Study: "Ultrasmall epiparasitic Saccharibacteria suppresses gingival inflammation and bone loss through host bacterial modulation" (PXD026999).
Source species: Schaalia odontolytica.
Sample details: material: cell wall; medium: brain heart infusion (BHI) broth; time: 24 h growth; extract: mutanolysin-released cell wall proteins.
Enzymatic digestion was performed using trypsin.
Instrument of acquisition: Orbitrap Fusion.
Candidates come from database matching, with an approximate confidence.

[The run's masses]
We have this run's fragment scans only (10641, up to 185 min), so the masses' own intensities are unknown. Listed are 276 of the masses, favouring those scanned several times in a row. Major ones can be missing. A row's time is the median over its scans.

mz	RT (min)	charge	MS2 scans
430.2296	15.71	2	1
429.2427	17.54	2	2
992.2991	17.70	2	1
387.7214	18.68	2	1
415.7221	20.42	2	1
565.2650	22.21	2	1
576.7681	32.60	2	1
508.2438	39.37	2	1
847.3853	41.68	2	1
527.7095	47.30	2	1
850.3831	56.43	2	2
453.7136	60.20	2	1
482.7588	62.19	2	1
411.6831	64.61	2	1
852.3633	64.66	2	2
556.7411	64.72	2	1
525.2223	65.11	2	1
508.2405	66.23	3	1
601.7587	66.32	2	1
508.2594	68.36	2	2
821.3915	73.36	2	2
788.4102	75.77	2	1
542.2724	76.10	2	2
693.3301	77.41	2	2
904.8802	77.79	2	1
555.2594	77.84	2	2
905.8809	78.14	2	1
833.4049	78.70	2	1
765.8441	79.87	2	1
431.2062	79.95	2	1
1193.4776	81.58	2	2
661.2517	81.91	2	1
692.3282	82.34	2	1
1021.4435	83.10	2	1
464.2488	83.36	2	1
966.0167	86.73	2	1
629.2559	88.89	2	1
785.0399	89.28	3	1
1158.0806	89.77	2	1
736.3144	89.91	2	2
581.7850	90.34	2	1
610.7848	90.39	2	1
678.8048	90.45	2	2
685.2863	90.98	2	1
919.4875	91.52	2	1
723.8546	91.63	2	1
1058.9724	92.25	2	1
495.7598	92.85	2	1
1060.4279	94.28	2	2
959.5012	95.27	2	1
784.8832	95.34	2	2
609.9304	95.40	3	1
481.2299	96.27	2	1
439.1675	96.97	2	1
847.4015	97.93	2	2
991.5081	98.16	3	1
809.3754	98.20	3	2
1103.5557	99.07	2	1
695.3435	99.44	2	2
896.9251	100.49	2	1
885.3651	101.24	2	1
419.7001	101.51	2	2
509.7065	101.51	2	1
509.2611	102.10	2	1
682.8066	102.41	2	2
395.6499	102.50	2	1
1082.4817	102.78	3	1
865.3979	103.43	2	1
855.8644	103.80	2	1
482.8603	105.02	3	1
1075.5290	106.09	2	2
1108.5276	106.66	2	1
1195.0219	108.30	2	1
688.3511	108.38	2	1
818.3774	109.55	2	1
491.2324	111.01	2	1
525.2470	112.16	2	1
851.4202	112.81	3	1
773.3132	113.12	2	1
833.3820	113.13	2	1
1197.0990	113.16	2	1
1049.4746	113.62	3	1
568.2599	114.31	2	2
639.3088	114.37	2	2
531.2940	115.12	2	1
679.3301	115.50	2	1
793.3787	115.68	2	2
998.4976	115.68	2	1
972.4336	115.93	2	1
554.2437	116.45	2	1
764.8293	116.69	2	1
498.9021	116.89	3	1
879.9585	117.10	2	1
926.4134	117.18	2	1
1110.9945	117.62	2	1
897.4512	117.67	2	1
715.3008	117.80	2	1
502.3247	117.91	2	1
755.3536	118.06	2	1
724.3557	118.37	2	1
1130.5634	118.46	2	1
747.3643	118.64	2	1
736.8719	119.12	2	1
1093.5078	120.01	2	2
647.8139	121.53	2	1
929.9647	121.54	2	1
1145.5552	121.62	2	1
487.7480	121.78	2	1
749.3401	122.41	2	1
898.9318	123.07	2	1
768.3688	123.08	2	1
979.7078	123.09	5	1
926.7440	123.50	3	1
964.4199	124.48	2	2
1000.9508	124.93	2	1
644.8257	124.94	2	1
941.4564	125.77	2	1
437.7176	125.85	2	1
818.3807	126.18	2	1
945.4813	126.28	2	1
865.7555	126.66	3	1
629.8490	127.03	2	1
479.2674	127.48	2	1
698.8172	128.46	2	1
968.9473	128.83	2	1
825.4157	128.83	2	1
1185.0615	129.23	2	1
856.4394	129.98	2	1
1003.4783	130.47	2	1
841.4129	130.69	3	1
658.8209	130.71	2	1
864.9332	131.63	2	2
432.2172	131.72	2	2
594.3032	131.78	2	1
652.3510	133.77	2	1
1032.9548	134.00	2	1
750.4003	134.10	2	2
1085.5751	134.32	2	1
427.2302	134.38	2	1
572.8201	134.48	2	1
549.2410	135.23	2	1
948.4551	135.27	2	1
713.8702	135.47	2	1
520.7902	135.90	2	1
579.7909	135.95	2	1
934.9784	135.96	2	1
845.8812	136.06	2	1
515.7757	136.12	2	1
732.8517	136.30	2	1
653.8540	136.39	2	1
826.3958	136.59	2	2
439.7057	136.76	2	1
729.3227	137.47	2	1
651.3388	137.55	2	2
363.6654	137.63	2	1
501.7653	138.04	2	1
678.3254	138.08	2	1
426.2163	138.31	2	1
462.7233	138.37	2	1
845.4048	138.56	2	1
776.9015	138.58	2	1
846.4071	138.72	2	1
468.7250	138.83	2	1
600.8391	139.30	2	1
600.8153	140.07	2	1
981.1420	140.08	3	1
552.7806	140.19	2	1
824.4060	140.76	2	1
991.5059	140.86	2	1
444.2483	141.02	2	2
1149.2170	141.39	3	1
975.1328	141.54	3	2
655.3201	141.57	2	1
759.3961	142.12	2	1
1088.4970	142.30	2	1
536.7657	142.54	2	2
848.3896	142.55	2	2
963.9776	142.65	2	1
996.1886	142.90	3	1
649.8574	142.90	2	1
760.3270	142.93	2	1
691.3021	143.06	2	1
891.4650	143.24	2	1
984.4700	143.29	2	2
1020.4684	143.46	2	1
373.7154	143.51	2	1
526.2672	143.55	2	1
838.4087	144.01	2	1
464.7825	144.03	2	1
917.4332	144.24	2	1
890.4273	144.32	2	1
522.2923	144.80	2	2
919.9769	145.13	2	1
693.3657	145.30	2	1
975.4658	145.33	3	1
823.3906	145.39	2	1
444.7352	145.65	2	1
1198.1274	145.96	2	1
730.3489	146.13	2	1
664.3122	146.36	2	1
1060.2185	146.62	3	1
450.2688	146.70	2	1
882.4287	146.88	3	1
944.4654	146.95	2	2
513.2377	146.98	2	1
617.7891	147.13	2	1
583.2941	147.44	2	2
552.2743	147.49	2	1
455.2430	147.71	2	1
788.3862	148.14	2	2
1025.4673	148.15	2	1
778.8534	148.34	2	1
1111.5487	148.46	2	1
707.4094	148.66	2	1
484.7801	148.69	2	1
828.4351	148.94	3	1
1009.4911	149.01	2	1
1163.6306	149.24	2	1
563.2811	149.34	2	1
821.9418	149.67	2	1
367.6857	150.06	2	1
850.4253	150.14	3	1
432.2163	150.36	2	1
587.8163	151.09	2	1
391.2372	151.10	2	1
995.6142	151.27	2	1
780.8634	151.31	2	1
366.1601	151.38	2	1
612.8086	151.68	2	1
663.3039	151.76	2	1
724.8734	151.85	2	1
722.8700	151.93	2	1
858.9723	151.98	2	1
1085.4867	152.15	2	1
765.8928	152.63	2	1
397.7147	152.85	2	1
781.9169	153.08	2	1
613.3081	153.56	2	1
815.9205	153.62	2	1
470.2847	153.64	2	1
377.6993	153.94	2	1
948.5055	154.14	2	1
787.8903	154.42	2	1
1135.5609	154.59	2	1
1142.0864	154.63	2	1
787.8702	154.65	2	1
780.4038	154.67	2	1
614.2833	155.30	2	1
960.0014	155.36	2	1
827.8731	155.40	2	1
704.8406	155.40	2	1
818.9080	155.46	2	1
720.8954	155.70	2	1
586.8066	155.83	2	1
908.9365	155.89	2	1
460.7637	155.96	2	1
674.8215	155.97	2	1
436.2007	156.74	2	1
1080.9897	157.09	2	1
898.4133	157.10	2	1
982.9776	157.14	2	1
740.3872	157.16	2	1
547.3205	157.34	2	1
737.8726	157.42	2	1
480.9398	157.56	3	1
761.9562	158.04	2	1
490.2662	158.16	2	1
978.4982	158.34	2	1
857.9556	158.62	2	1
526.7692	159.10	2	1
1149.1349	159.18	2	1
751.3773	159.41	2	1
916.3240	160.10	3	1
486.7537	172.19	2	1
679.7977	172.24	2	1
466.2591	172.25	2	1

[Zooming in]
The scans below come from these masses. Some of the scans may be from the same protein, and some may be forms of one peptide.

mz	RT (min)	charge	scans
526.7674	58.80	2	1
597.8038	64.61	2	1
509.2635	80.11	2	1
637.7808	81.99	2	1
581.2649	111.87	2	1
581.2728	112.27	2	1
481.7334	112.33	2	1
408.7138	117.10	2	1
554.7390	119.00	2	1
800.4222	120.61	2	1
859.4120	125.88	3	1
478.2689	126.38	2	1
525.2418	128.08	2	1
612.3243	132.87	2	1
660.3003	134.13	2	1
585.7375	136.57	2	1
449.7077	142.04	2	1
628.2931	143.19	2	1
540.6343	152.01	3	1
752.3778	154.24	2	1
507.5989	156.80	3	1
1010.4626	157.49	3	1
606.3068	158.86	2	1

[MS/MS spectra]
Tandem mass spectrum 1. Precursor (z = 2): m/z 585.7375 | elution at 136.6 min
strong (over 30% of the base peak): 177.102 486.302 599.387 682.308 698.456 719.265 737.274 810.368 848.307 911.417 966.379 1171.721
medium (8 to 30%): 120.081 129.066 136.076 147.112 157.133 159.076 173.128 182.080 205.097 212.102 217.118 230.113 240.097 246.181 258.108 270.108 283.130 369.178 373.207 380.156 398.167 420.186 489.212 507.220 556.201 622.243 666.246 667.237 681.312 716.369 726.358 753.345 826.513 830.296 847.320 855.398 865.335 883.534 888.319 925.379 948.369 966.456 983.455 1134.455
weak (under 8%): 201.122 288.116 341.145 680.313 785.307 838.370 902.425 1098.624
Interpreted peaks: 182.080 is y1 +Y, 283.130 is y2 +T, 420.186 is y3 +H, 507.220 is y4 +S, 622.243 is y5 +D, 737.274 is y6 +D, 865.335 is y7 +Q, 966.379 is y8 +T, 205.097 is b2 +GF, 489.212 is y4-H2O, 719.265 is y6-H2O, 847.320 is y7-H2O, 848.307 is y7-NH3, 948.369 is y8-H2O, 177.102 is a2, 120.081 is imm. F, 136.076 is imm. Y
Peptide candidates: {"GFTQDDSHTY": 0.99}

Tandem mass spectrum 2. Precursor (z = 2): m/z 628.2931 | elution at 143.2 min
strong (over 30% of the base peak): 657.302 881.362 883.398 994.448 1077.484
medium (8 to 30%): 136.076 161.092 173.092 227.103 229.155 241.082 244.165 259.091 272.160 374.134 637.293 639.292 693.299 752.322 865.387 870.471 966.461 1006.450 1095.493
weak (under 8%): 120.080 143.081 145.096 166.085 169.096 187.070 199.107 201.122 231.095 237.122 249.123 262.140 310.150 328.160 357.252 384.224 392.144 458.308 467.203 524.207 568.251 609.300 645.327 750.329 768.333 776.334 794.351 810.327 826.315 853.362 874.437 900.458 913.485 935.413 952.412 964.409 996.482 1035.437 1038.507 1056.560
Interpreted peaks: 161.092 is y2 +AA, 262.140 is y3 +T, 143.081 is b2 +AA, 524.207 is b5 +EDH, 637.293 is b6 +I, 752.322 is b7 +D, 881.362 is b8 +E, 994.448 is b9 +I, 1095.493 is b10 +T, 966.461 is y9-H2O, 310.150 is b6-H2O²⁺, 1077.484 is b10-H2O, 609.300 is a6, 853.362 is a8
Peptide candidates: {"AAEDHIDEITAA": 0.99}

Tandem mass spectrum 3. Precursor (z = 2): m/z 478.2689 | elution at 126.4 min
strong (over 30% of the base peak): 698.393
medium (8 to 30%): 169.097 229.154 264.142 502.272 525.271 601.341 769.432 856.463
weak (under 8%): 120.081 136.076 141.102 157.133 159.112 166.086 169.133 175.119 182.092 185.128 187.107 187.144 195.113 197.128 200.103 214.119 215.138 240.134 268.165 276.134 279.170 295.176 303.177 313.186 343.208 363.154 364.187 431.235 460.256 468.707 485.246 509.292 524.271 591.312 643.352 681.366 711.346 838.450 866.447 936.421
Interpreted peaks: 175.119 is y1 +R, 303.177 is y2 +Q, 431.235 is y3 +Q, 502.272 is y4 +A, 601.341 is y5 +V, 698.393 is y6 +P, 769.432 is y7 +A, 856.463 is y8 +S, 187.107 is b2 +VS, 485.246 is y4-NH3, 681.366 is y6-NH3, 838.450 is y8-H2O, 169.097 is b2-H2O, 240.134 is b3-H2O, 159.112 is a2, 169.133 is internal-PV-CO, 197.128 is internal-PV, 200.103 is internal-AQ, 268.165 is internal-APV
Peptide candidates: {"VSAPVAQQR": 0.99}

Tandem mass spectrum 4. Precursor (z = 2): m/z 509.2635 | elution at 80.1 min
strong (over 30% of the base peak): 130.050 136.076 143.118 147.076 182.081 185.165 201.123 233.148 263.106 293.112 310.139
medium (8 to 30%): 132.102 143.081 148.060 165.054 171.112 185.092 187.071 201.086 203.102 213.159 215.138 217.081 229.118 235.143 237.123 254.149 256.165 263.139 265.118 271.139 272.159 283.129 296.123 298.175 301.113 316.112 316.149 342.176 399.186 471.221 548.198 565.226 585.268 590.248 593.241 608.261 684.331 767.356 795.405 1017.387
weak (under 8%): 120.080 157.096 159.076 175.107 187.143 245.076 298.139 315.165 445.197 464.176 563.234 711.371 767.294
Interpreted peaks: 132.102 is y1 +L, 233.148 is y2 +T, 143.081 is b2 +AA, 271.139 is b3 +Q, 342.176 is b4 +A, 471.221 is b5 +E, 585.268 is b7 +GG, 684.331 is b8 +V, 215.138 is y2-H2O, 767.356 is b9-H2O
Peptide candidates: {"AAQAEGGVTTL": 0.99}

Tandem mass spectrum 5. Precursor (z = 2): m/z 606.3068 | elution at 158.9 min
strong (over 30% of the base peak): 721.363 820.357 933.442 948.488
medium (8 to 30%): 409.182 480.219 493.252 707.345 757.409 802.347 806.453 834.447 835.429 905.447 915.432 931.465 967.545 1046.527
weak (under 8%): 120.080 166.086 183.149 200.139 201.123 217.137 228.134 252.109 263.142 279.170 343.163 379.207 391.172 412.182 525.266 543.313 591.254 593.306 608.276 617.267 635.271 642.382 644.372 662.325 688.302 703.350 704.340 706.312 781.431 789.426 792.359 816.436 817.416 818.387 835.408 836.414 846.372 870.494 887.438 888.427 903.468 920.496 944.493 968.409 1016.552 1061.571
Interpreted peaks: 166.086 is y1 +F, 279.170 is y2 +I, 409.182 is b4, 635.271 is b6 +PE, 706.312 is b7 +A, 820.357 is b8 +N, 933.442 is b9 +I, 1046.527 is b10 +I, 391.172 is b4-H2O, 617.267 is b6-H2O, 688.302 is b7-H2O, 802.347 is b8-H2O, 915.432 is b9-H2O, 792.359 is a8, 905.447 is a9, 412.182 is internal-PEAN, 525.266 is internal-PEANI, 120.080 is imm. F
Peptide candidates: {"EAAHPEANIIF": 0.99}

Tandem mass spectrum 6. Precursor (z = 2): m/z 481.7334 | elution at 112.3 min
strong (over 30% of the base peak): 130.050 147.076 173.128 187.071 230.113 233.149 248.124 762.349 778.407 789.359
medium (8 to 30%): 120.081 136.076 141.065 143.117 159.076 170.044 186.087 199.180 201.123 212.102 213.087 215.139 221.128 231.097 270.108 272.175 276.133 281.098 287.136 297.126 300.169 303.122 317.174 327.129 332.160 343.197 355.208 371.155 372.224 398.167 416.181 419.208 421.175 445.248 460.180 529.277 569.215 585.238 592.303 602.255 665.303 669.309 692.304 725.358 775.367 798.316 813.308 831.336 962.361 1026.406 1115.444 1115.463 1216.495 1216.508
Interpreted peaks: 147.076 is y1 +Q, 248.124 is y2 +T, 187.071 is b2 +AD, 416.181 is b4 +TQ, 602.255 is b5 +W, 130.050 is y1-NH3, 230.113 is y2-H2O, 231.097 is y2-NH3, 343.197 is y3-H2O, 529.277 is y4-H2O, 270.108 is b3-H2O, 398.167 is b4-H2O, 159.076 is a2
Peptide candidates: {"ADTQWLTQ": 0.99}

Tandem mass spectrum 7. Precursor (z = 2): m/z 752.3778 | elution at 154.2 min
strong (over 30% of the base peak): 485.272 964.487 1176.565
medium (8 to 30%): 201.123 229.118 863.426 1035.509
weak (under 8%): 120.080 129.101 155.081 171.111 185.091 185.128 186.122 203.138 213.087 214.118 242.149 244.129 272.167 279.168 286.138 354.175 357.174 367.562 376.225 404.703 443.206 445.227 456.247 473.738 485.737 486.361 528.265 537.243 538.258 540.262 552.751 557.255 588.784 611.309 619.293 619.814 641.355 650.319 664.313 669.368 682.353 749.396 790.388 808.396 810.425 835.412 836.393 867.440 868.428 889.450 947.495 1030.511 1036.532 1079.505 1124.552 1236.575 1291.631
Interpreted peaks: 611.309 is y5, 682.353 is y6 +A, 810.425 is y8 +GA, 867.440 is y9 +G, 964.487 is y10 +P, 1079.505 is y11 +D, 1176.565 is y12 +P, 588.784 is y12²⁺, 229.118 is b2 +DL, 540.262 is b5 +VPD, 129.101 is y1-H2O, 201.123 is a2, 155.081 is internal-PG, 185.091 is internal-PD-CO, 213.087 is internal-PD, 354.175 is internal-PGGAA, 120.080 is imm. F
Peptide candidates: {"DLVPDPGGAAFYGPK": 0.99}

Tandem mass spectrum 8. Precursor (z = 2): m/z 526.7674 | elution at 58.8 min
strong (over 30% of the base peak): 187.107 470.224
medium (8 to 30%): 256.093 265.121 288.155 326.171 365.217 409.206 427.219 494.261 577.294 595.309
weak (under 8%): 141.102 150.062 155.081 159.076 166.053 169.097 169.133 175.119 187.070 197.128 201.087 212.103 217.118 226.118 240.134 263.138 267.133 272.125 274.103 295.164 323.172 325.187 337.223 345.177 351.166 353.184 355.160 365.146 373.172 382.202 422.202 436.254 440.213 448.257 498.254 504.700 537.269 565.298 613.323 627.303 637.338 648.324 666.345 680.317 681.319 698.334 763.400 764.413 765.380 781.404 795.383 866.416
Interpreted peaks: 187.107 is y2 +PA, 288.155 is y3 +T, 613.323 is y6 +PVE, 781.404 is y8 +PA, 201.087 is b2 +EA, 272.125 is b3 +A, 440.213 is b5 +PA, 537.269 is b6 +P, 765.380 is b8 +VE, 866.416 is b9 +T, 169.097 is y2-H2O, 498.254 is y5-H2O, 595.309 is y6-H2O, 666.345 is y7-H2O, 763.400 is y8-H2O, 351.166 is b4-H2O, 422.202 is b5-H2O, 169.133 is internal-PV-CO, 197.128 is internal-PV, 240.134 is internal-AAP, 326.171 is internal-PVE, 365.217 is internal-PAPV, 427.219 is internal-PVET, 494.261 is internal-PAPVE
Peptide candidates: {"EAAPAPVETPA": 0.99}

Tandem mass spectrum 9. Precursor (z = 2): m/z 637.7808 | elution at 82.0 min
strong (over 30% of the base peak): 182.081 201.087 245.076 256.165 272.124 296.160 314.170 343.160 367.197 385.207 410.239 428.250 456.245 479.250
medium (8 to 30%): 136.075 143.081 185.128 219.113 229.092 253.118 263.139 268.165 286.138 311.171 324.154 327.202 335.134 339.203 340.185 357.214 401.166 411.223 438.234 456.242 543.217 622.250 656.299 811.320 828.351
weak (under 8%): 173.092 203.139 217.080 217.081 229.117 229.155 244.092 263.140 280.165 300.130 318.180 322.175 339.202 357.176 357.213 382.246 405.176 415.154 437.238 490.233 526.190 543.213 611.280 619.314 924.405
Interpreted peaks: 229.092 is b2 +NN, 300.130 is b3 +A, 415.154 is b4 +D, 543.217 is b5 +Q, 656.299 is b6 +I, 828.351 is b8 +DG, 201.087 is y2-H2O, 526.190 is b5-NH3, 811.320 is b8-NH3, 924.405 is b9-NH3
Peptide candidates: {"NNADQIDGLDEA": 0.90}

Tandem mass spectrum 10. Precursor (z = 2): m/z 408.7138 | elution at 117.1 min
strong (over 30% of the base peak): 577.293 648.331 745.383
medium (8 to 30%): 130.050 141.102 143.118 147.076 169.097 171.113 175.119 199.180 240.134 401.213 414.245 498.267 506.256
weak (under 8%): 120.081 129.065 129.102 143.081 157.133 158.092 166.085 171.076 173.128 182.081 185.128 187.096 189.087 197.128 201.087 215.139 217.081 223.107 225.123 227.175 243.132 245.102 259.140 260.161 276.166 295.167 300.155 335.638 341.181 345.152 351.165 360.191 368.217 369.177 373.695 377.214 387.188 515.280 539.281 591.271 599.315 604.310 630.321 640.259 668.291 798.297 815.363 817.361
Interpreted peaks: 175.119 is y1 +R, 276.166 is y2 +T, 377.214 is y3 +T, 506.256 is y4 +E, 577.293 is y5 +A, 648.331 is y6 +A, 745.383 is y7 +P, 169.097 is b2 +AP, 240.134 is b3 +A, 158.092 is y1-NH3, 259.140 is y2-NH3, 360.191 is y3-NH3, 630.321 is y6-H2O, 141.102 is a2, 143.081 is internal-AA, 201.087 is internal-AE, 369.177 is internal-PAAE
Peptide candidates: {"APAAETTR": 0.99}

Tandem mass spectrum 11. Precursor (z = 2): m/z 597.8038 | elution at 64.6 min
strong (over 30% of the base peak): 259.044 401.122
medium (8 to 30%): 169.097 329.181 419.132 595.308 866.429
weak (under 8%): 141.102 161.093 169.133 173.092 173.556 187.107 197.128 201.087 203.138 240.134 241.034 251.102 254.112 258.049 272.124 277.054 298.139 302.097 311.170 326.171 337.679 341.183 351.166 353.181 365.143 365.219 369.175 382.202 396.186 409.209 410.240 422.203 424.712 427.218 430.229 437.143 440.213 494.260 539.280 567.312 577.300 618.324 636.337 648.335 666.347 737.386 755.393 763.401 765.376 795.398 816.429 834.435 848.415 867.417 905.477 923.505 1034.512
Against scan 8, this peptide measures about 142.07 Da heavier. The peaks in common include that scan's b2, b3, b5, b8 and b9. Shifted by that mass: that scan's y2 to 329.181 (y4 here), y3 to 430.229 (y5 here), y6 to 755.393 (y8 here).
Interpreted peaks: 161.093 is y2 +AA, 329.181 is y4 +PA, 430.229 is y5 +T, 755.393 is y8 +PVE, 201.087 is b2 +EA, 272.124 is b3 +A, 369.175 is b4 +P, 440.213 is b5 +A, 636.337 is b7 +PV, 765.376 is b8 +E, 866.429 is b9 +T, 1034.512 is b11 +PA, 311.170 is y4-H2O, 737.386 is y8-H2O, 905.477 is y10-H2O, 254.112 is b3-H2O, 351.166 is b4-H2O, 422.203 is b5-H2O, 618.324 is b7-H2O, 848.415 is b9-H2O, 173.092 is a2, 341.183 is a4, 240.134 is internal-AAP, 326.171 is internal-PVE, 365.219 is internal-PAPV, 427.218 is internal-PVET, 494.260 is internal-PAPVE, 595.308 is internal-PAPVET
Peptide candidates: {"EAAPAPVETPAAA": 0.99}

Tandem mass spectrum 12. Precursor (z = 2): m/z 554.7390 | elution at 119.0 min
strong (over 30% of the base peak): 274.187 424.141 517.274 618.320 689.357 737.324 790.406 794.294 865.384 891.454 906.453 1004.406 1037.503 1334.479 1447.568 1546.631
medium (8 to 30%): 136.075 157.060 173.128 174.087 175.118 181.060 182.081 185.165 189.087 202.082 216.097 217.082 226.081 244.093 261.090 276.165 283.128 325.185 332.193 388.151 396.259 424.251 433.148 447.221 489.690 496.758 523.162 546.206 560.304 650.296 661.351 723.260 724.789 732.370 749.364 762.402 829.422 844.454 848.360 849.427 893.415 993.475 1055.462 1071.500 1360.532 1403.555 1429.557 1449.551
Interpreted peaks: 175.118 is y1 +R, 276.165 is y2 +T, 650.296 is y5 +MNE, 737.324 is y6 +S, 865.384 is y7 +Q, 244.093 is b2 +NE, 848.360 is y7-NH3, 226.081 is b2-H2O, 216.097 is a2
Peptide candidates: {"NEQSMNETR": 0.99}

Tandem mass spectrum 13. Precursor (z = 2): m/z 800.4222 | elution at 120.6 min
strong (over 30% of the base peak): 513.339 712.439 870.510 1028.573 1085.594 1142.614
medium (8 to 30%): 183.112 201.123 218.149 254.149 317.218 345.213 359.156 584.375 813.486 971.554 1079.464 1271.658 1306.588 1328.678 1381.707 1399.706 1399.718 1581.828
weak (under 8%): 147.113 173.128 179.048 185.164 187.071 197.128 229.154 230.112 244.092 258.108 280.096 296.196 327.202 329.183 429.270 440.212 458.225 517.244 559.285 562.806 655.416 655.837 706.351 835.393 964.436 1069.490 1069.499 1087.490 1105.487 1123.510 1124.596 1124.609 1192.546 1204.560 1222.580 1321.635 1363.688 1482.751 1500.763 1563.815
Interpreted peaks: 147.113 is y1 +K, 218.149 is y2 +A, 317.218 is y3 +V, 513.339 is y5 +PV, 584.375 is y6 +A, 655.416 is y7 +A, 712.439 is y8 +G, 813.486 is y9 +T, 870.510 is y10 +G, 971.554 is y11 +T, 1028.573 is y12 +G, 1085.594 is y13 +G, 1142.614 is y14 +G, 1271.658 is y15 +E, 1328.678 is y16 +G, 1399.718 is y17 +A, 1500.763 is y18 +T, 201.123 is b2 +VT, 329.183 is b4 +AG, 458.225 is b5 +E, 1087.490 is b14, 1124.609 is y14-H2O, 562.806 is y14-H2O²⁺, 655.837 is y16-H2O²⁺, 1381.707 is y17-H2O, 1482.751 is y18-H2O, 183.112 is b2-H2O, 254.149 is b3-H2O, 440.212 is b5-H2O, 1069.490 is b14-H2O, 173.128 is a2, 187.071 is internal-GE, 197.128 is internal-PV, 230.112 is internal-TAG, 244.092 is internal-GEG, 258.108 is internal-AGE, 296.196 is internal-PVV, 359.156 is internal-TAGE
Peptide candidates: {"VTAGEGGGTGTGAAPVVAK": 0.99}

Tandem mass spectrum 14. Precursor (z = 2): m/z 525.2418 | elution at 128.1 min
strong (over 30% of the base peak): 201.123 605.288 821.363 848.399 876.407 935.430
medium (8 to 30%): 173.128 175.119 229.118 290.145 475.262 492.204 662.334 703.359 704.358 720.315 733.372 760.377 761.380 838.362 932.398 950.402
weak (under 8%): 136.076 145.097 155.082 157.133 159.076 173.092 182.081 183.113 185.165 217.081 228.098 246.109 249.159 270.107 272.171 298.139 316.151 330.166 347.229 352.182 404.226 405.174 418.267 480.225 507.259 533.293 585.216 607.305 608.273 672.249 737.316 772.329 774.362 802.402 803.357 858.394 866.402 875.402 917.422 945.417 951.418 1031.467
Interpreted peaks: 175.119 is y1 +R, 290.145 is y2 +D, 405.174 is y3 +D, 492.204 is y4 +S, 605.288 is y5 +L, 720.315 is y6 +D, 821.363 is y7 +T, 950.402 is y8 +E, 229.118 is b2 +VE, 330.166 is b3 +T, 803.357 is y7-H2O, 932.398 is y8-H2O, 201.123 is a2, 298.139 is internal-DLS-H2O, 316.151 is internal-DLS
Peptide candidates: {"VETDLSDDR": 0.99}

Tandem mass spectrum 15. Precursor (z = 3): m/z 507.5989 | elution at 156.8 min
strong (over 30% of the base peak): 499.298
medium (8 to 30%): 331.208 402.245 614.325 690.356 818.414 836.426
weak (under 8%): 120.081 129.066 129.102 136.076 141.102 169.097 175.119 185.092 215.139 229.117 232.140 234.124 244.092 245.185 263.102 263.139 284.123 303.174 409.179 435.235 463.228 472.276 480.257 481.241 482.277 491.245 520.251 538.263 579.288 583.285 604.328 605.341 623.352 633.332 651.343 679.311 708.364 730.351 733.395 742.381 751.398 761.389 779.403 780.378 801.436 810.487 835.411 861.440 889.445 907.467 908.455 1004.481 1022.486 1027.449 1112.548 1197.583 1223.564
Interpreted peaks: 175.119 is y1 +R, 232.140 is y2 +G, 331.208 is y3 +V, 402.245 is y4 +A, 499.298 is y5 +P, 614.325 is y6 +D, 742.381 is y8 +GA, 481.241 is b4, 538.263 is b5 +G, 651.343 is b6 +L, 708.364 is b7 +G, 779.403 is b8 +A, 836.426 is b9 +G, 907.467 is b10 +A, 1022.486 is b11 +D, 482.277 is y5-NH3, 463.228 is b4-H2O, 520.251 is b5-H2O, 633.332 is b6-H2O, 690.356 is b7-H2O, 761.389 is b8-H2O, 818.414 is b9-H2O, 889.445 is b10-H2O, 1004.481 is b11-H2O, 215.139 is a2, 623.352 is a6, 129.066 is internal-GA, 141.102 is internal-PA-CO, 169.097 is internal-PA, 244.092 is internal-GAD, 284.123 is internal-ADP
Peptide candidates: {"ELTHGLGAGADPAVGR": 0.99}

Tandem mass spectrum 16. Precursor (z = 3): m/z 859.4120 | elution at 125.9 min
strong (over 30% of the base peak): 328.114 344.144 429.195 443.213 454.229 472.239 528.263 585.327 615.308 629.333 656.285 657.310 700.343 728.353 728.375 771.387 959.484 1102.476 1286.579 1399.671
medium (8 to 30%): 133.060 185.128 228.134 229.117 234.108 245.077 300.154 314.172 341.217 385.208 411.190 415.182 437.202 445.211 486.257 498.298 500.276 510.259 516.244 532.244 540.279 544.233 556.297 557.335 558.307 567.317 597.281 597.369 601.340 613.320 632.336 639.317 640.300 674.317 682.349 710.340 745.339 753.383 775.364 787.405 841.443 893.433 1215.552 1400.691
Interpreted peaks: no assignments
Peptide candidates: no reliable match

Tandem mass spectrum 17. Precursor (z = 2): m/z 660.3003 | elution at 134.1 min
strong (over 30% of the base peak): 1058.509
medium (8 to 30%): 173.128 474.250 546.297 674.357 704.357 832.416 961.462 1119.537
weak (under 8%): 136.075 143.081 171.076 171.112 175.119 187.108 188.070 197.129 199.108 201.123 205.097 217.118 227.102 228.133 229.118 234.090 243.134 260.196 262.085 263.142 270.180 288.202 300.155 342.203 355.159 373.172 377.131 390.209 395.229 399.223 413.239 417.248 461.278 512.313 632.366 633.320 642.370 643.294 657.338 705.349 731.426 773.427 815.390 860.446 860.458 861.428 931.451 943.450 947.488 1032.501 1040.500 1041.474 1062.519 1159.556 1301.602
Interpreted peaks: 175.119 is y1 +R, 288.202 is y2 +I, 417.248 is y3 +E, 633.320 is y5 +SE, 704.357 is y6 +A, 832.416 is y7 +Q, 961.462 is y8 +E, 1058.509 is y9 +P, 1159.556 is y10 +T, 262.085 is b2 +C[+57.0215]T, 815.390 is y7-NH3, 943.450 is y8-H2O, 1040.500 is y9-H2O, 1041.474 is y9-NH3, 234.090 is a2, 171.112 is internal-TP-CO, 199.108 is internal-TP, 227.102 is internal-PE, 243.134 is internal-EI, 355.159 is internal-PEQ
Peptide candidates: {"C[+57.0215]TPEQASEEIR": 0.99}

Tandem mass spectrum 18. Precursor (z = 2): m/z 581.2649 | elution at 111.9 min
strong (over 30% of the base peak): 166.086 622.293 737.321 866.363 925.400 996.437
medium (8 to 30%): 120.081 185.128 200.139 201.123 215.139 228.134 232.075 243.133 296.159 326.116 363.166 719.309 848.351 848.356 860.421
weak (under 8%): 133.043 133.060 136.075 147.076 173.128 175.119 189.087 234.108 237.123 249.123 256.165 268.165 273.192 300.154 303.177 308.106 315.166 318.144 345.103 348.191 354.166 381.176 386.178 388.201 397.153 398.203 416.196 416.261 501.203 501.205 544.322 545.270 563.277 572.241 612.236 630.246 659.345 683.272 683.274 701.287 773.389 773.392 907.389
Interpreted peaks: 175.119 is y1 +R, 303.177 is y2 +Q, 416.261 is y3 +L, 544.322 is y4 +Q, 659.345 is y5 +D, 773.389 is y6 +N, 860.421 is y7 +S
Peptide candidates: {"GDQSNDQLQR as its M+1 isotope": 0.70, "GDQ[+0.9840]SNDQLQR": 0.20}

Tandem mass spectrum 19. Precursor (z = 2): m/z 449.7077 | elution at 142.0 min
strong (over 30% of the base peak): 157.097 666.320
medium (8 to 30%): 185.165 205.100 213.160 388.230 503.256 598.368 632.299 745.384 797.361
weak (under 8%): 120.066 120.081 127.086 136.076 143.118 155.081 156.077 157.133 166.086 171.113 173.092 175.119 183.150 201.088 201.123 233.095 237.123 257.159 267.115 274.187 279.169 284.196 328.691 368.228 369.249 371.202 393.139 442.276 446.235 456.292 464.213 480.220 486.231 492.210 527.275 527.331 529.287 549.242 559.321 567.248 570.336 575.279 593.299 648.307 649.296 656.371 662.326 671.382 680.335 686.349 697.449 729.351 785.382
Interpreted peaks: 175.119 is y1 +R, 274.187 is y2 +V, 388.230 is y3 +N, 503.256 is y4 +D, 666.320 is y5 +Y, 797.361 is y6 +M, 233.095 is b2 +TM, 257.159 is y2-NH3, 371.202 is y3-NH3, 486.231 is y4-NH3, 648.307 is y5-H2O, 649.296 is y5-NH3, 205.100 is a2, 393.139 is internal-YDN, 492.210 is internal-YDNV, 136.076 is imm. Y
Peptide candidates: {"TMYDNVR": 0.99}

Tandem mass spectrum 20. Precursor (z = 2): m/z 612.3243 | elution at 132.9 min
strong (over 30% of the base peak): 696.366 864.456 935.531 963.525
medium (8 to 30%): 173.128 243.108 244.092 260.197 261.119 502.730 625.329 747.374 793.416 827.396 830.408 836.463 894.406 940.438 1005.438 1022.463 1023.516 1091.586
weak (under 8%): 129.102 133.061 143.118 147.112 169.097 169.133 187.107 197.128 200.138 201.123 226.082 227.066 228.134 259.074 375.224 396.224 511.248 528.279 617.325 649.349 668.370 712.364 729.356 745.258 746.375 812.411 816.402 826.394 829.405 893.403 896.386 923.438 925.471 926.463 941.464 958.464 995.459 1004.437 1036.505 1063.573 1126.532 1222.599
Interpreted peaks: 133.061 is y1 +N, 261.119 is y2 +Q, 528.279 is y5 +PAV, 625.329 is b5, 696.366 is b6 +A, 793.416 is b7 +P, 864.456 is b8 +A, 963.525 is b9 +V, 1091.586 is b10 +Q, 243.108 is y2-H2O, 244.092 is y2-NH3, 511.248 is y5-NH3, 668.370 is a6, 836.463 is a8, 935.531 is a9, 169.097 is internal-AP, 200.138 is internal-VQ-CO, 228.134 is internal-VQ, 396.224 is internal-PAVQ
Peptide candidates: {"RPIEEAPAVQN": 0.99}

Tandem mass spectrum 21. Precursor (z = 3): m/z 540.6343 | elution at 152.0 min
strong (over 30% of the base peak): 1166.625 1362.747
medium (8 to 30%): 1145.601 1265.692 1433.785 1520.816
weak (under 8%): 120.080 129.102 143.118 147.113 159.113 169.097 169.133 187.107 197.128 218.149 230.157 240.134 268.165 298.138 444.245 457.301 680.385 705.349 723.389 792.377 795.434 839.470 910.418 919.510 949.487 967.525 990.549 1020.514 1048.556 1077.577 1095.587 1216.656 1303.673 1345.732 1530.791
Relative to scan 3, this peptide measures about 664.36 Da heavier. Shared peaks include scan 3's b2. Shifted by that mass: that scan's y1 to 839.470 (y8 here), y2 to 967.525 (y9 here), y3 to 1095.587 (y10 here), y4 to 1166.625 (y11 here), y5 to 1265.692 (y12 here).
Interpreted peaks: 147.113 is y1 +K, 218.149 is y2 +A, 444.245 is y4 +PE, 839.470 is y8, 967.525 is y9 +Q, 1095.587 is y10 +Q, 1166.625 is y11 +A, 1265.692 is y12 +V, 1362.747 is y13 +P, 1433.785 is y14 +A, 1520.816 is y15 +S, 187.107 is b2 +VS, 129.102 is y1-H2O, 1077.577 is y10-H2O, 169.097 is b2-H2O, 240.134 is b3-H2O, 919.510 is b9-H2O, 159.113 is a2, 169.133 is internal-PV-CO, 197.128 is internal-PV, 268.165 is internal-APV, 298.138 is internal-APE, 680.385 is internal-PVAQQR
Peptide candidates: {"VSAPVAQQRPAAPEAK": 0.99}

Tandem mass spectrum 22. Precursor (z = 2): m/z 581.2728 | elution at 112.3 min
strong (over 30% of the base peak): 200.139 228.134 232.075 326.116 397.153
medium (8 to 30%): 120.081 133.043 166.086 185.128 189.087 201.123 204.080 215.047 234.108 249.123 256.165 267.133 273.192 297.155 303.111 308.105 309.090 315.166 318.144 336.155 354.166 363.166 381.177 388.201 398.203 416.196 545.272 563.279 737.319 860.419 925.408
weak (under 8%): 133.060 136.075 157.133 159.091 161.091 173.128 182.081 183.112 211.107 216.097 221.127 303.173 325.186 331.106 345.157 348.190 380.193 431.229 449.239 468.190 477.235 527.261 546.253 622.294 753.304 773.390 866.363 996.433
Interpreted peaks: 303.173 is y2 +QR, 773.390 is y6, 860.419 is y7 +S
Peptide candidates: {"GDQSNDQLQR as its M+1 isotope": 0.50}

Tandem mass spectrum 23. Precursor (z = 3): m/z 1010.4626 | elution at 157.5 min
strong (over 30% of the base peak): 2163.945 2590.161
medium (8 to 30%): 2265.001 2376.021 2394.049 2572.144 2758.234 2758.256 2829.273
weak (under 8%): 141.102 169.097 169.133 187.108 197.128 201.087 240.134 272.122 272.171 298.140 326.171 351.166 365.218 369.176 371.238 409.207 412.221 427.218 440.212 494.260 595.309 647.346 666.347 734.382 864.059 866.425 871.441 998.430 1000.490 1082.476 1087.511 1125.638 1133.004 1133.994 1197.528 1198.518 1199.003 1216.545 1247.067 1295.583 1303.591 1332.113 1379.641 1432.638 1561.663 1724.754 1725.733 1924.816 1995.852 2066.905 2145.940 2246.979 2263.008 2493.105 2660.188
Compared with scan 11, the neutral mass is about 1834.77 Da heavier. Recurring here: that scan's b2, b3, b4, b5 and b9. Shifted by that mass: that scan's y2 to 1995.852 (y17 here), y4 to 2163.945 (y19 here), y5 to 2265.001 (y20 here), y8 to 2590.161 (y23 here).
Interpreted peaks: 272.171 is y2 +PR, 371.238 is y3 +V, 647.346 is y5 +FE, 734.382 is y6 +S, 871.441 is y7 +H, 1000.490 is y8 +E, 1087.511 is y9 +S, 1216.545 is y10 +E, 1303.591 is y11 +S, 1432.638 is y12 +E, 1561.663 is y13 +E, 1724.754 is y14 +Y, 1924.816 is y16 +AE, 1995.852 is y17 +A, 998.430 is y17²⁺, 2066.905 is y18 +A, 2163.945 is y19 +P, 1082.476 is y19²⁺, 2265.001 is y20 +T, 1133.004 is y20²⁺, 2394.049 is y21 +E, 1197.528 is y21²⁺, 2493.105 is y22 +V, 1247.067 is y22²⁺, 2590.161 is y23 +P, 1295.583 is y23²⁺, 2758.256 is y25 +PA, 1379.641 is y25²⁺, 2829.273 is y26 +A, 201.087 is b2 +EA, 272.122 is b3 +A, 369.176 is b4 +P, 440.212 is b5 +A, 866.425 is b9, 2758.234 is b26, 427.218 is y7-H2O²⁺, 2145.940 is y19-H2O, 2246.979 is y20-H2O, 2376.021 is y21-H2O, 2572.144 is y23-H2O, 351.166 is b4-H2O, 412.221 is a5, 141.102 is internal-AP-CO, 169.097 is internal-AP, 169.133 is internal-PV-CO, 197.128 is internal-PV, 240.134 is internal-AAP, 326.171 is internal-PVE, 365.218 is internal-PAPV, 494.260 is internal-PAPVE, 595.309 is internal-PAPVET
Peptide candidates: {"EAAPAPVETPAAAEYEESESEHSFEVPR": 0.99}

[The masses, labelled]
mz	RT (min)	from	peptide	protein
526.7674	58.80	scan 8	EAAPAPVETPA	ftsZ
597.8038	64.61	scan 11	EAAPAPVETPAAA	ftsZ
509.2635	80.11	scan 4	AAQAEGGVTTL	ftsZ
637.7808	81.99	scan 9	NNADQIDGLDEA	thrS
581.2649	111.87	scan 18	GDQSNDQLQR as its M+1 isotope (uncertain)	thrS
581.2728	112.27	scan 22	GDQSNDQLQR as its M+1 isotope (only a guess)	thrS, if the peptide is right
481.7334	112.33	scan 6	ADTQWLTQ	greA
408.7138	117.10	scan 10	APAAETTR	ftsZ
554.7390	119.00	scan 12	NEQSMNETR	greA
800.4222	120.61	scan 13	VTAGEGGGTGTGAAPVVAK	ftsZ
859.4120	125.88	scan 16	not assigned	-
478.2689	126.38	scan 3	VSAPVAQQR	ftsZ
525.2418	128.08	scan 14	VETDLSDDR	thrS
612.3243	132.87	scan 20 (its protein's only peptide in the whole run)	RPIEEAPAVQN	DUF4177 domain-containing protein (A0A0V8RYQ6) (rests on one peptide)
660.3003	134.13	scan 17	C[+57.0215]TPEQASEEIR	thrS
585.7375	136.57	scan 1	GFTQDDSHTY	thrS
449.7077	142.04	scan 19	TMYDNVR	thrS
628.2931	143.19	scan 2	AAEDHIDEITAA	ftsZ
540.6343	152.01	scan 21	VSAPVAQQRPAAPEAK	ftsZ
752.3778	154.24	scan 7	DLVPDPGGAAFYGPK	thrS
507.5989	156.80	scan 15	ELTHGLGAGADPAVGR	ftsZ
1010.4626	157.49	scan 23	EAAPAPVETPAAAEYEESESEHSFEVPR	ftsZ
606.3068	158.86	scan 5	EAAHPEANIIF	ftsZ

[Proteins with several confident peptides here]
- Scans 1, 7, 9, 14, 17, 18 and 19: 7 peptides of Threonine--tRNA ligase (thrS, A0A0V8RQW8). These scans cover residues 174-180, 218-227, 402-422, 481-495, 599-607 and 666-677 of its 677 residues. Scan 22 may belong here too.
- Scans 2, 3, 4, 5, 8, 10, 11, 13, 15, 21 and 23: 11 peptides of Cell division protein FtsZ (ftsZ, A0A0V8RRM9). These scans cover residues 61-76, 78-89, 98-116, 141-151, 281-291, 328-351 and 372-399 of its 417 residues.
- Scans 6 and 12: 2 peptides of Transcription elongation factor GreA (greA, A0A0V8S095). These scans cover residues 2-9 and 54-62 of its 159 residues.